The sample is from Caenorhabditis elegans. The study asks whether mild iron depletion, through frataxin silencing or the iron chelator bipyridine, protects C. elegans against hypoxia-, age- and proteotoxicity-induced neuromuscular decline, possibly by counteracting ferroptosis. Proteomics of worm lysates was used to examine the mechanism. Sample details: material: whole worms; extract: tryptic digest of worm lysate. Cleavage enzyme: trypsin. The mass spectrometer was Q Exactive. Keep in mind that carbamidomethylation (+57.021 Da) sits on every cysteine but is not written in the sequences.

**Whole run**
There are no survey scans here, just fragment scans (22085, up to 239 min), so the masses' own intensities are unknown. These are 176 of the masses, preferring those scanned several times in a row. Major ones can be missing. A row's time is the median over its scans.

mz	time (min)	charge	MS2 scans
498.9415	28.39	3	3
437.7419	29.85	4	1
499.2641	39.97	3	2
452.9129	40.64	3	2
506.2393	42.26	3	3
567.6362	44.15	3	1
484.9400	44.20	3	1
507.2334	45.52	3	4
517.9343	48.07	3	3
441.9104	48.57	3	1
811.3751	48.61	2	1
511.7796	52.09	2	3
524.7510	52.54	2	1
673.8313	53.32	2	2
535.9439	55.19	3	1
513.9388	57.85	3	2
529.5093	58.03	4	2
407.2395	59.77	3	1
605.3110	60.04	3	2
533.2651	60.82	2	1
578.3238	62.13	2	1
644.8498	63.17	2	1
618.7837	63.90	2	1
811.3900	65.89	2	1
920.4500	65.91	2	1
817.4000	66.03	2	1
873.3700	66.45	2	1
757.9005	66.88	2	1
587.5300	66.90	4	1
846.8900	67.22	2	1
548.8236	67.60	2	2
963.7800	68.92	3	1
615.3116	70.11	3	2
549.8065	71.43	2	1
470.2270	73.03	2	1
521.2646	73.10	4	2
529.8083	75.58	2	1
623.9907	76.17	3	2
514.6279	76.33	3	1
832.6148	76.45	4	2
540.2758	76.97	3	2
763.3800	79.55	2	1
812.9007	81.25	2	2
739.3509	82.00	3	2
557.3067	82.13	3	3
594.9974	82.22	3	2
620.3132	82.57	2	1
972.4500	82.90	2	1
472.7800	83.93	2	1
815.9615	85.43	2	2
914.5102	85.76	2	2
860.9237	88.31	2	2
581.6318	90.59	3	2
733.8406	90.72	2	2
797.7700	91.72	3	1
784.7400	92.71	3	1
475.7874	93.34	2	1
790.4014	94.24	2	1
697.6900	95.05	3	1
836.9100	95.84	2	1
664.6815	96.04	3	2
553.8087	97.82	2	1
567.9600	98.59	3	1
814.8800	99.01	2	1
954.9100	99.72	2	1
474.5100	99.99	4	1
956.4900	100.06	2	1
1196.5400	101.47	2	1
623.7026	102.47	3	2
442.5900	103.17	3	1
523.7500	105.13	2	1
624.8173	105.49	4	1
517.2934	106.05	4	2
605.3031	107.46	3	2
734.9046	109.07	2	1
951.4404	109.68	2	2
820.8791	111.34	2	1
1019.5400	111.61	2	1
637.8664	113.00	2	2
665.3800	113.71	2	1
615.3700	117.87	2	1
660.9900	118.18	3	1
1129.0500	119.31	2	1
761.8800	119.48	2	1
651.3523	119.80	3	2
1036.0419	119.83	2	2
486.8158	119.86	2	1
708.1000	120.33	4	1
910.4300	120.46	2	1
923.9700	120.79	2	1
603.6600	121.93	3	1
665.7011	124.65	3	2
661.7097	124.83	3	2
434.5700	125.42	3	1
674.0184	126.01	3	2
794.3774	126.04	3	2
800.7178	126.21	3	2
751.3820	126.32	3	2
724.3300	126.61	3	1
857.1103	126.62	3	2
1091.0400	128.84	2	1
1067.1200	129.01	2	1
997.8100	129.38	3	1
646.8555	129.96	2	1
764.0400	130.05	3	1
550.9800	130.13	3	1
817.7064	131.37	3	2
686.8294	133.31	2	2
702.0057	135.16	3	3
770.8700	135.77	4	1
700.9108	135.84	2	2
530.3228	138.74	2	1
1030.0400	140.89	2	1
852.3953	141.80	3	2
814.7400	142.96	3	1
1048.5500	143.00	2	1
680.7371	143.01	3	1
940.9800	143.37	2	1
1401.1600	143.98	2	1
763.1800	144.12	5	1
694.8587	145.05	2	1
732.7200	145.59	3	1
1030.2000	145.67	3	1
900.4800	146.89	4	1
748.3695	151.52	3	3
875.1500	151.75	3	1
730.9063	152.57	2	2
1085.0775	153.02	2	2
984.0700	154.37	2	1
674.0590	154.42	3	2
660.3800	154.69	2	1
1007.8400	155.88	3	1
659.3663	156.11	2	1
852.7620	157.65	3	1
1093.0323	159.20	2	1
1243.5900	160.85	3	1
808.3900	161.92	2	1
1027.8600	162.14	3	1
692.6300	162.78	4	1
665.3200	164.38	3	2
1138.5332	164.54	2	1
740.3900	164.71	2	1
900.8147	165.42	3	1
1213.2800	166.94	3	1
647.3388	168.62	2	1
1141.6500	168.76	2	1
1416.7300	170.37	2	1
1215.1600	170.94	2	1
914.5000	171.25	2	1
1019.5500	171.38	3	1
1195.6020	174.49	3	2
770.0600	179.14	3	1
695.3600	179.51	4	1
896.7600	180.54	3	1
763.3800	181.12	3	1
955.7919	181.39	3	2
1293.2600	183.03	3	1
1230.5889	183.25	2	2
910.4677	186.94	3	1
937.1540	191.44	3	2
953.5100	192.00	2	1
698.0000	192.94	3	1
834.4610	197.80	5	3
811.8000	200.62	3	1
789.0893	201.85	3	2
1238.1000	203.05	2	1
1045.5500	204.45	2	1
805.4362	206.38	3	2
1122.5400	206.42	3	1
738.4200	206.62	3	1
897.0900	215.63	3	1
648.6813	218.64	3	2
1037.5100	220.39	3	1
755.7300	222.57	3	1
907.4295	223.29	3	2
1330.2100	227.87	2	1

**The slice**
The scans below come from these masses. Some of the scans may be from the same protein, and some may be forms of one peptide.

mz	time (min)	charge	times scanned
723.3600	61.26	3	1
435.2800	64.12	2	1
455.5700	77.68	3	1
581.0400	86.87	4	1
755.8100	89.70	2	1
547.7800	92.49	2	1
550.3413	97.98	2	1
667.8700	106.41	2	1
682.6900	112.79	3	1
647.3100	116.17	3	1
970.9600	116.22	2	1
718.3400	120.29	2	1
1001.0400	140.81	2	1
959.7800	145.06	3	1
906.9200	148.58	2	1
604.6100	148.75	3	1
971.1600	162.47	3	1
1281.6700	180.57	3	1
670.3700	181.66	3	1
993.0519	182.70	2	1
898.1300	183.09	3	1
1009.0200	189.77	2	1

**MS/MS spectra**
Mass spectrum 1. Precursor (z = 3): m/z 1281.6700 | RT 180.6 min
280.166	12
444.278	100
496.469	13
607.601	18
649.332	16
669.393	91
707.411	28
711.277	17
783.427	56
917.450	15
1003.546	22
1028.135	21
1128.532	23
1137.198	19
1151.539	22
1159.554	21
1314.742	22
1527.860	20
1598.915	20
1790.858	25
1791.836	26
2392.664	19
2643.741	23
Identified fragments:
y4: 444.278
y6 +PQ: 669.393
y7 +N: 783.427
y10 +CNA: 1128.532
y15: 1790.858
b9: 1003.546
b13^2: 707.411
int PFFEK: 649.332
Possible identities:
1. VLAPFFEKAPSLIIAPDGSVLFECICNANPQPTVK [0.60]
Source protein: Ig-like domain-containing protein (oig-2, Q9XWM1), if the peptide is right

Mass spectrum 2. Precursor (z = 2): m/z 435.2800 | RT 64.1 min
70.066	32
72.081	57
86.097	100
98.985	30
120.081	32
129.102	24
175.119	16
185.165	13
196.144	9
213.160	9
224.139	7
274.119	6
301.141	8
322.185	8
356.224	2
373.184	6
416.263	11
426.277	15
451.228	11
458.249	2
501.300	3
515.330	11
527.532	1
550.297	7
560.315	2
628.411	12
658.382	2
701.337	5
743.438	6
Identified fragments:
y1 +R: 175.119
y3 +IQ: 416.263
y4 +V: 515.330
y5 +L: 628.411
b2-H2O: 224.139
parent-H2O^2: 426.277
int LV-CO: 185.165
int LV: 213.160
V immonium: 72.081
L/I immonium: 86.097
Possible identities:
1. QLLVIQR [0.75]
Source protein: CPG4 domain-containing protein (CELE_E01G4.6, G5EDV0), if the peptide is right

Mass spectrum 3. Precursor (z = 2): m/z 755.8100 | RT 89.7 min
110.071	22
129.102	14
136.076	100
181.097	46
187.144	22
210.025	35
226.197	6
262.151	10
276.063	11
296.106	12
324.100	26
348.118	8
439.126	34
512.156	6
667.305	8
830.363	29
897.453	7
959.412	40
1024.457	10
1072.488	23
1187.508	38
Identified fragments:
y2 +SR: 262.151
y5 +FEE: 667.305
y6 +Y: 830.363
y7 +E: 959.412
y8 +I: 1072.488
y9 +D: 1187.508
b2 +YC: 324.100
b3 +D: 439.126
a2: 296.106
int CD: 276.063
Y immonium: 136.076
Possible identities:
1. YCDIEYFEESR [0.99]
Source protein: Protein disulfide isomerase crld-1 (crld-1, Q19267)

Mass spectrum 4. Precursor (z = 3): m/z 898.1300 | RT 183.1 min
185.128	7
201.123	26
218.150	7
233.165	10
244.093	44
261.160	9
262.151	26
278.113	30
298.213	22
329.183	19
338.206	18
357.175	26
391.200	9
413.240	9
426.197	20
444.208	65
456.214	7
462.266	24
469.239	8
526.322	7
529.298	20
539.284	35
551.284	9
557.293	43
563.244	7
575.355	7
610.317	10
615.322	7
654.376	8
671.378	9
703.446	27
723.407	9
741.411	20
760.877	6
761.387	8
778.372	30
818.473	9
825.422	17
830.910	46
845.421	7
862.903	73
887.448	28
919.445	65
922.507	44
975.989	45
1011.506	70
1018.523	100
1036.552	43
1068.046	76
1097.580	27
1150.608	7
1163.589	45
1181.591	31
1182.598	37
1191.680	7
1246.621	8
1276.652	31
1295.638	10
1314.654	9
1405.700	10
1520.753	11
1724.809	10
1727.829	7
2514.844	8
Identified fragments: -
Possible identities: unassigned

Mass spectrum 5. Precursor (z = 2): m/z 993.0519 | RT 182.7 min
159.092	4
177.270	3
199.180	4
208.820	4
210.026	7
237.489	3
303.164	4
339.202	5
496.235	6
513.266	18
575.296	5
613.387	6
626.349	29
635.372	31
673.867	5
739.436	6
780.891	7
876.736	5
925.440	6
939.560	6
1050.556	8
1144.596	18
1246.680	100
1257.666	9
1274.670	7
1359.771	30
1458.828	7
Identified fragments:
y10: 1050.556
y12 +PV: 1246.680
y13 +L: 1359.771
y14 +V: 1458.828
b6: 626.349
b7 +L: 739.436
a2: 199.180
Possible identities:
1. IIGDQVLPVLDAALTAGYR [0.60]
Source protein: NADP-dependent oxidoreductase domain-containing protein (CELE_F53F1.3, P91998), if the peptide is right

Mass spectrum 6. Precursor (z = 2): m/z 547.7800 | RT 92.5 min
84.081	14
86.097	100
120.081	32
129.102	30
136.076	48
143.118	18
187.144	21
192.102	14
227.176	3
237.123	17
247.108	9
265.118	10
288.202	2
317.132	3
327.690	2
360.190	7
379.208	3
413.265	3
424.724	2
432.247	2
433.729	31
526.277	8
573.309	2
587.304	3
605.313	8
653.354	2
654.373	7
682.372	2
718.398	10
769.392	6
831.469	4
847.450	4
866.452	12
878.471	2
Identified fragments:
y3 +FGR: 379.208
y4 +F: 526.277
y5 +K: 654.373
y5^2: 327.690
y6 +D: 769.392
y7 +P: 866.452
y7^2: 433.729
y7-H2O^2: 424.724
K-NH3 immonium: 84.081
F immonium: 120.081
Possible identities:
1. (+42.01)-SVPDKFFGR [0.90]
Source protein: Fatty acid-binding protein homolog 4 (lbp-4, Q23092)

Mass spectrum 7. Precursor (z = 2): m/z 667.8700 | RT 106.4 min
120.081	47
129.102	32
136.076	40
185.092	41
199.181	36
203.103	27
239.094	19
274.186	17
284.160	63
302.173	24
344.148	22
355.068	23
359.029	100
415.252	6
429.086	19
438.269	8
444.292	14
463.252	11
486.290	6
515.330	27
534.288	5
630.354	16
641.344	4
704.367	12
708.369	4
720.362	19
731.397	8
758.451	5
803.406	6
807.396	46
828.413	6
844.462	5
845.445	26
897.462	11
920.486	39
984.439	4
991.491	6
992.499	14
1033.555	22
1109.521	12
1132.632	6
Identified fragments:
y4: 463.252
y5 +A: 534.288
y6 +W: 720.362
y7 +S: 807.396
y8 +L: 920.486
y9 +L: 1033.555
y10 +V: 1132.632
b2 +TT: 203.103
b3 +V: 302.173
b4 +L: 415.252
y1-H2O: 129.102
b2-H2O: 185.092
b3-H2O: 284.160
Possible identities:
1. TTVLLSWATSQK [0.99]
Source protein: NADP-dependent oxidoreductase domain-containing protein (CELE_F53F1.3, P91998)

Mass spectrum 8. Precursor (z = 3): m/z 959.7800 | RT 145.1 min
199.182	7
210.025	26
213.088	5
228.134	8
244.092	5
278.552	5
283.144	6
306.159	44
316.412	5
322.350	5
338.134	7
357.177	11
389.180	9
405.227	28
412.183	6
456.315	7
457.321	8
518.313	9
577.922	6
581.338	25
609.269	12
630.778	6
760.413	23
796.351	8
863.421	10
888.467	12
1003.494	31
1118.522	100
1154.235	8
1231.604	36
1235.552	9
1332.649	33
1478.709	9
Identified fragments:
y2 +MR: 306.159
y3 +V: 405.227
y4 +L: 518.313
y6 +NQ: 760.413
y7 +Q: 888.467
y8 +D: 1003.494
y9 +D: 1118.522
y10 +I: 1231.604
y11 +T: 1332.649
b2 +LN: 228.134
b3 +E: 357.177
b11: 1235.552
y12-NH3: 1478.709
int NE: 244.092
int TYF: 412.183
Possible identities:
1. LNEPETSAETYFYTIDDQNQLVMR [0.99]
Source protein: Fatty acid-binding protein homolog 4 (lbp-4, Q23092)

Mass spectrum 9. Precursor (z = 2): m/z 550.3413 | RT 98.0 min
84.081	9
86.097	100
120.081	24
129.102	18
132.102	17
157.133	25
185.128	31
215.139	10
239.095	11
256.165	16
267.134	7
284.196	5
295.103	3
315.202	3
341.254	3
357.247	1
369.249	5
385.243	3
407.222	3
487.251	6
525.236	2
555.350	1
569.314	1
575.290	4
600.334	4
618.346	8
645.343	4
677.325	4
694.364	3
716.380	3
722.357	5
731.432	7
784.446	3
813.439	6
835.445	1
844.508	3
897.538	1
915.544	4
Identified fragments:
y1 +L: 132.102
y6: 618.346
y7 +L: 731.432
y8 +L: 844.508
y9 +A: 915.544
b2 +LA: 185.128
b3 +A: 256.165
b4 +L: 369.249
b9: 897.538
y6-H2O: 600.334
a2: 157.133
a4: 341.254
K-NH3 immonium: 84.081
L/I immonium: 86.097
Possible identities:
1. LAALLKETGAL [0.99]
Source protein: Glutaredoxin-1 (glrx-10, Q9N456)

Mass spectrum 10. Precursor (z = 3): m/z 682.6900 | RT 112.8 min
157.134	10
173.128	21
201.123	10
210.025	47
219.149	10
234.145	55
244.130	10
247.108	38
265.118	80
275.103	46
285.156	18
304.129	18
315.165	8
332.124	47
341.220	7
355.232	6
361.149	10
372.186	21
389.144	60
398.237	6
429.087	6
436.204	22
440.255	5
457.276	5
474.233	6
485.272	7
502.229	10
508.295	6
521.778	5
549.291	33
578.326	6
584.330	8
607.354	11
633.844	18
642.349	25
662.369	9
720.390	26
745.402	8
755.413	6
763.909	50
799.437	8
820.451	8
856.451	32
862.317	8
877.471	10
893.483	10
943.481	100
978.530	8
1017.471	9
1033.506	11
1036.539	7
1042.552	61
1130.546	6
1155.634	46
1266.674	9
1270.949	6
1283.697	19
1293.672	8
Identified fragments:
y2 +SK: 234.145
y4 +SD: 436.204
y5 +L: 549.291
y6 +I: 662.369
y7 +H: 799.437
y8 +G: 856.451
y9 +S: 943.481
y10 +V: 1042.552
y10^2: 521.778
y11 +L: 1155.634
y11^2: 578.326
y12 +Q: 1283.697
y12^2: 642.349
y14^2 +GV: 720.390
y15^2 +S: 763.909
y16^2 +L: 820.451
y18^2 +GG: 877.471
y12-NH3: 1266.674
y12-NH3^2: 633.844
b2-H2O: 275.103
b3-H2O: 332.124
b4-H2O: 389.144
b5-H2O: 502.229
a2: 265.118
int LS-CO: 173.128
int LS: 201.123
int SGV: 244.130
int GVQ: 285.156
int GGLS: 315.165
int VQL: 341.220
int SGVQ: 372.186
int GVQL: 398.237
Possible identities:
1. EYGGLSGVQLVSGHILSDSK [0.99]
Source protein: D-aspartate oxidase 3 (ddo-3, O01739)

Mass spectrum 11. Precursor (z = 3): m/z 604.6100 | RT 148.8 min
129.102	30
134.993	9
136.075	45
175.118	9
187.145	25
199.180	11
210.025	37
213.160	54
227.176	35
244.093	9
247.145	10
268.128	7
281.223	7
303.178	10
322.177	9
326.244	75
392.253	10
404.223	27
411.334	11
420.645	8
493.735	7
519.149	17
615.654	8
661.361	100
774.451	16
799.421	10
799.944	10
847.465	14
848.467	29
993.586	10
Identified fragments:
y1 +R: 175.118
y3 +GA: 303.178
y4 +T: 404.223
y7 +GSL: 661.361
y8 +L: 774.451
b4: 519.149
y7-H2O^2: 322.177
Y immonium: 136.075
Possible identities:
1. DCNEIQDYLGSLTGAR [0.90]
Source protein: Glutaredoxin-1 (glrx-10, Q9N456)

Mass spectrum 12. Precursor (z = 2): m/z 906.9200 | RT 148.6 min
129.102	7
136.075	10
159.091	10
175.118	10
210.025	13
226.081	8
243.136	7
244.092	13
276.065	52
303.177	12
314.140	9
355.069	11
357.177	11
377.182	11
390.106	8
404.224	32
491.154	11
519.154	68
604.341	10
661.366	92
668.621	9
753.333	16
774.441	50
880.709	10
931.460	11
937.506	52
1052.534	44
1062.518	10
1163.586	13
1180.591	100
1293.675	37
Identified fragments:
y1 +R: 175.118
y3 +GA: 303.177
y4 +T: 404.224
y6 +SL: 604.341
y7 +G: 661.366
y8 +L: 774.441
y9 +Y: 937.506
y10 +D: 1052.534
y11 +Q: 1180.591
y12 +I: 1293.675
b2 +DC: 276.065
b3 +N: 390.106
b4 +E: 519.154
a4: 491.154
int NE-H2O: 226.081
int NE: 244.092
int NEI: 357.177
Y immonium: 136.075
Possible identities:
1. DCNEIQDYLGSLTGAR with an M+1 precursor [0.99]
Source protein: Glutaredoxin-1 (glrx-10, Q9N456)

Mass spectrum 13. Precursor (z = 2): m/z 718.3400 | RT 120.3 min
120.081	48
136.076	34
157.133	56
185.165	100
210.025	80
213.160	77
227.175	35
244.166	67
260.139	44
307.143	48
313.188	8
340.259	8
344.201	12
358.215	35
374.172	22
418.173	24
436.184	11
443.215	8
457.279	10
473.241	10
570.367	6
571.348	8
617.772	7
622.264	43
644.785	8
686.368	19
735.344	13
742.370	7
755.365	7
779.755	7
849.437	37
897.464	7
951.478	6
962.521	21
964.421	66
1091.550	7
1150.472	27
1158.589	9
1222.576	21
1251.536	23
Identified fragments:
y2 +CK: 307.143
y3 +E: 436.184
y4 +W: 622.264
y5 +L: 735.344
y7 +ND: 964.421
y9 +TW: 1251.536
y3-H2O: 418.173
y9-NH3^2: 617.772
a2: 157.133
Possible identities:
1. IATWNDLWECK [0.99]
Source protein: NADP-dependent oxidoreductase domain-containing protein (CELE_F53F1.3, P91998)

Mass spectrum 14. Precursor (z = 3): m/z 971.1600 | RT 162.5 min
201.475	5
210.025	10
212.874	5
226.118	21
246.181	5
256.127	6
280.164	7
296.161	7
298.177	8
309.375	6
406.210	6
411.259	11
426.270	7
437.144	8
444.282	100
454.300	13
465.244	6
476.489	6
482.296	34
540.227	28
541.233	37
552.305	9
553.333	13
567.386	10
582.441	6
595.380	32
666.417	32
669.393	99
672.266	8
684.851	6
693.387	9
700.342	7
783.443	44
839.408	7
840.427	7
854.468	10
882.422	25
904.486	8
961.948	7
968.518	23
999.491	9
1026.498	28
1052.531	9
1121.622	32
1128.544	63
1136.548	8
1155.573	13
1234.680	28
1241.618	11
Identified fragments:
y2 +VK: 246.181
y4 +PT: 444.282
y6 +PQ: 669.393
y7 +N: 783.443
y8 +A: 854.468
y9 +N: 968.518
y10 +C: 1128.544
y11 +I: 1241.618
b3 +APS: 256.127
b5 +LI: 482.296
b6 +I: 595.380
b7 +A: 666.417
b12: 1121.622
b13 +L: 1234.680
y4-H2O: 426.270
a5: 454.300
a6: 567.386
int PQ: 226.118
int PSL-H2O: 280.164
int PSL: 298.177
int PSLI: 411.259
Possible identities:
1. APSLIIAPDGSVLFECICNANPQPTVK [0.99]
Source protein: Ig-like domain-containing protein (oig-2, Q9XWM1)

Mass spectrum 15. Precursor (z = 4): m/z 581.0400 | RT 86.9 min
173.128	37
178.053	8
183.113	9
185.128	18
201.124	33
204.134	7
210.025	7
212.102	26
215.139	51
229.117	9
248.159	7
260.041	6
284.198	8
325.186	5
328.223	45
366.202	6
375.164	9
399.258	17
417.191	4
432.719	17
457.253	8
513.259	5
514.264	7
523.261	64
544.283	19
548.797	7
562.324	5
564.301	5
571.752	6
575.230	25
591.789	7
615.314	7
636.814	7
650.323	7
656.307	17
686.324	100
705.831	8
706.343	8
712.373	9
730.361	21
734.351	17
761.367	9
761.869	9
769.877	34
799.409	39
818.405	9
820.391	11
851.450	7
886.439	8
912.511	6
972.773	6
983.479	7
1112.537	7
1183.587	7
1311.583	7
Identified fragments: -
Possible identities: no confident match

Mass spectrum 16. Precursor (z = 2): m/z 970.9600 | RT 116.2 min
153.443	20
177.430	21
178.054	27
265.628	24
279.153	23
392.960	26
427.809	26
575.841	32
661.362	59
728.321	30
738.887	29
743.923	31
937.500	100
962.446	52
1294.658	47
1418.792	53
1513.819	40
Identified fragments:
y7: 661.362
y9 +YL: 937.500
y12 +IQ(+0.98)D: 1294.658
parent-NH3^2: 962.446
Possible identities:
1. KDCNEIQ(+0.98)DYLGSLTGAR [0.25]
2. KDCNEIQDYLGSLTGAR with an M+1 precursor [0.25]
3. KDCN(+0.98)EIQDYLGSLTGAR [0.10]
Source protein: Glutaredoxin-1 (glrx-10, Q9N456), if the peptide is right

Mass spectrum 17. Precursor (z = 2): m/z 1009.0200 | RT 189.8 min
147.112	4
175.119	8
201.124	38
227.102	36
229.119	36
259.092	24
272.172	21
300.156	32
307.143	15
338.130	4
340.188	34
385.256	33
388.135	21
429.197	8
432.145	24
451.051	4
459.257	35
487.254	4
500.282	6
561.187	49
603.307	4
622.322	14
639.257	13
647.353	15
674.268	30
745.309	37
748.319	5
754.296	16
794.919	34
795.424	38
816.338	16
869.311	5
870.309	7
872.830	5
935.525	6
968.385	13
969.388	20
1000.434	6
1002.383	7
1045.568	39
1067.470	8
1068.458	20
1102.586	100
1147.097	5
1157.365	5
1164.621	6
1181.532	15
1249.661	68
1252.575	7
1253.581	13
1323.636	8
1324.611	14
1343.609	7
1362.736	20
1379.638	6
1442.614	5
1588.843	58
Identified fragments:
y1 +R: 175.119
y2 +P: 272.172
y3 +L: 385.256
y4 +D: 500.282
y5 +F: 647.353
y9: 1045.568
y10 +G: 1102.586
y11 +F: 1249.661
y12 +L: 1362.736
y14 +PE: 1588.843
y14^2: 794.919
b2 +DL: 229.119
b3 +A: 300.156
b4 +E: 429.197
a2: 201.124
int EP: 227.102
int PEL: 340.188
int PELF: 487.254
y14^2 iso1: 795.424
Possible identities:
1. DLAEPELFGPTSLFDLPR [0.99]
Source protein: D-aspartate oxidase 3 (ddo-3, O01739)

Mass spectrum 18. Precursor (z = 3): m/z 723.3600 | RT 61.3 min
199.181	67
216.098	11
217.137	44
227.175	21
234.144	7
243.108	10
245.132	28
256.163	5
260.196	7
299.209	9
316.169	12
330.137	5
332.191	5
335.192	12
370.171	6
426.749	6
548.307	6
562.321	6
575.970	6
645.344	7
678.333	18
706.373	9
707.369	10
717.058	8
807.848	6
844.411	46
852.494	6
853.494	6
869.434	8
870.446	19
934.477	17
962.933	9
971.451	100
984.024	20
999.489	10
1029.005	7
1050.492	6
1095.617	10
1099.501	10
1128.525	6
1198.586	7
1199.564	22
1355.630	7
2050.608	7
Identified fragments:
y2 +SK: 234.144
y3 +T: 335.192
y5 +NL: 562.321
y9: 1099.501
y12^2 +AGK: 678.333
y17^2: 971.451
b2 +II: 227.175
y17-NH3^2: 962.933
a2: 199.181
Possible identities:
1. IISQNQEAGKYNMENLTSK [0.90]
Source protein: Fatty acid-binding protein homolog 4 (lbp-4, Q23092)

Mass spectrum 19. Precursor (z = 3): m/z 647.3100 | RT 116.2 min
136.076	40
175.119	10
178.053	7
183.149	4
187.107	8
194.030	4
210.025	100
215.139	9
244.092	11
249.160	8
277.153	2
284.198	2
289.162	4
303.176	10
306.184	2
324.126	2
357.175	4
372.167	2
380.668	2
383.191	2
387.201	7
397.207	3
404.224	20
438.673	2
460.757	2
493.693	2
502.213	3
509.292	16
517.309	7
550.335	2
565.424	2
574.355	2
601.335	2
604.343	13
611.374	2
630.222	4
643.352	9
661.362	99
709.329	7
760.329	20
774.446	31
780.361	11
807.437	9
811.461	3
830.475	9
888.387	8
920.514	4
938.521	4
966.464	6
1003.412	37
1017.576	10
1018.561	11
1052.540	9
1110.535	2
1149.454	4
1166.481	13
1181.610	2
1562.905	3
Against scan 11, the neutral mass is about 128.10 Da heavier. Recurring here: that scan's y1, y3, y4, y7 and y8.
Identified fragments:
y1 +R: 175.119
y3 +GA: 303.176
y4 +T: 404.224
y5 +L: 517.309
y6 +S: 604.343
y7 +G: 661.362
y8 +L: 774.446
y10 +DY: 1052.540
b5^2: 324.126
b6 +I: 760.329
b6^2: 380.668
b7 +Q: 888.387
b8 +D: 1003.412
b8^2: 502.213
b9 +Y: 1166.481
y4-NH3: 387.201
y7-H2O: 643.352
b5-NH3: 630.222
b8-NH3^2: 493.693
b9-NH3: 1149.454
int LT: 215.139
int NE: 244.092
int YL-CO: 249.160
int YL: 277.153
int NEI: 357.175
Y immonium: 136.076
Possible identities:
1. KDCNEIQDYLGSLTGAR [0.99]
Source protein: Glutaredoxin-1 (glrx-10, Q9N456)

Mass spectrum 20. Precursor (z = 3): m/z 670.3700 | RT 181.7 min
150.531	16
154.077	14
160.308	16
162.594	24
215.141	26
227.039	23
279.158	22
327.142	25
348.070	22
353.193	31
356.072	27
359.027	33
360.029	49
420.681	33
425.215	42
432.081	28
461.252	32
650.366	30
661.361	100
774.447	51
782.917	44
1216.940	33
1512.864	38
Identified fragments: -
Possible identities: no reliable match

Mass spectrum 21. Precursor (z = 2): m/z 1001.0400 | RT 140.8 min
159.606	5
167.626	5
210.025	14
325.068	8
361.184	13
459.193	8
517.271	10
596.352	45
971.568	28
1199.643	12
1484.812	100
Identified fragments:
y6: 596.352
y9 +YLV: 971.568
y14: 1484.812
b5: 517.271
Possible identities:
1. IAANFPSTEVYLVGPIGPR [0.60]
Source protein: Probable ADP-dependent glucokinase (C50D2.7, Q86S40), if the peptide is right

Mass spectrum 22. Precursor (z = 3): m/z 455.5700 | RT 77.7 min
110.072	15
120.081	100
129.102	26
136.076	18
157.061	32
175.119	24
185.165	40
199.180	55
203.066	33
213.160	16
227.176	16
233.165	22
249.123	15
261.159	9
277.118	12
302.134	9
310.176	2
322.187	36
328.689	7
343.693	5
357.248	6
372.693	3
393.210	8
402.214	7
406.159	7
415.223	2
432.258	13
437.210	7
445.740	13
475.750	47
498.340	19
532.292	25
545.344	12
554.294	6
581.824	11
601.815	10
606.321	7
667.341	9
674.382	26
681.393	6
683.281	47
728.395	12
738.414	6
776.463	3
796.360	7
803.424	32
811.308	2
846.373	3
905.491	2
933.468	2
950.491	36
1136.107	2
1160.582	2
Identified fragments:
y1 +R: 175.119
y3 +KE: 432.258
y4 +I: 545.344
y5 +E: 674.382
y6 +E: 803.424
y6^2: 402.214
y7 +F: 950.491
y7^2: 475.750
y8^2 +I: 532.292
y9^2 +V: 581.824
b2 +SD: 203.066
b3 +V: 302.134
b4 +I: 415.223
b8: 933.468
y5-H2O^2: 328.689
y6-H2O^2: 393.210
int VI-CO: 185.165
int VI: 213.160
int IF-CO: 233.165
int FE-CO: 249.123
int IF: 261.159
int FE: 277.118
int FEE: 406.159
F immonium: 120.081
Possible identities:
1. SDVIFEEIKER [0.90]
Source protein: Non-specific lipid-transfer protein-like 1 (nlt-1, Q23655)

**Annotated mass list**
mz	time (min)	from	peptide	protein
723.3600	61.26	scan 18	IISQNQEAGKYNMENLTSK	lbp-4
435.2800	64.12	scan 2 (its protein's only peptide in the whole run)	QLLVIQR (uncertain)	CPG4 domain-containing protein (G5EDV0), if the peptide is right (rests on one peptide)
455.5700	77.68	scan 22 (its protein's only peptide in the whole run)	SDVIFEEIKER	nlt-1 (rests on one peptide)
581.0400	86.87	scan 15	unlabelled	-
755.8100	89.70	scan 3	YCDIEYFEESR	crld-1
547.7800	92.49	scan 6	(+42.01)-SVPDKFFGR	lbp-4
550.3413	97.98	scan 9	LAALLKETGAL	glrx-10
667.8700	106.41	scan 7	TTVLLSWATSQK	NADP-dependent oxidoreductase domain-containing protein (P91998)
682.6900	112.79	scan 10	EYGGLSGVQLVSGHILSDSK	ddo-3
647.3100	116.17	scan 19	KDCNEIQDYLGSLTGAR	glrx-10
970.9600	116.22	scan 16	KDCNEIQ(+0.98)DYLGSLTGAR (only a guess)	glrx-10, if the peptide is right
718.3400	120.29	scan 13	IATWNDLWECK	NADP-dependent oxidoreductase domain-containing protein (P91998)
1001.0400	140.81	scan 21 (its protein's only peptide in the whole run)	IAANFPSTEVYLVGPIGPR (uncertain)	C50D2.7, if the peptide is right (rests on one peptide)
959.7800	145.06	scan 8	LNEPETSAETYFYTIDDQNQLVMR	lbp-4
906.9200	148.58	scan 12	DCNEIQDYLGSLTGAR with an M+1 precursor	glrx-10
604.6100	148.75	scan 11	DCNEIQDYLGSLTGAR	glrx-10
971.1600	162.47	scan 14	APSLIIAPDGSVLFECICNANPQPTVK	oig-2
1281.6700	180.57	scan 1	VLAPFFEKAPSLIIAPDGSVLFECICNANPQPTVK (uncertain)	oig-2, if the peptide is right
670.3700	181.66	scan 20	unlabelled	-
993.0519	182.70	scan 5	IIGDQVLPVLDAALTAGYR (uncertain)	NADP-dependent oxidoreductase domain-containing protein (P91998), if the peptide is right
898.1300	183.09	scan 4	unlabelled	-
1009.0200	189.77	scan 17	DLAEPELFGPTSLFDLPR	ddo-3

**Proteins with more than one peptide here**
- Scans 6, 8 and 18: 3 peptides of Fatty acid-binding protein homolog 4 (lbp-4, Q23092). These scans cover residues 2-10, 44-62 and 104-127 of its 145 residues.
- Scans 7 and 13: 2 peptides of NADP-dependent oxidoreductase domain-containing protein (CELE_F53F1.3, P91998). These scans cover residues 126-136 and 224-235 of its 283 residues. Scan 5 may belong here too.
- Scans 9, 11, 12 and 19: 3 peptides of Glutaredoxin-1 (glrx-10, Q9N456). These scans cover residues 52-68 and 95-105 of its 105 residues. Scan 16 may belong here too.
- Scans 10 and 17: 2 peptides of D-aspartate oxidase 3 (ddo-3, O01739). These scans cover residues 96-115 and 134-151 of its 383 residues.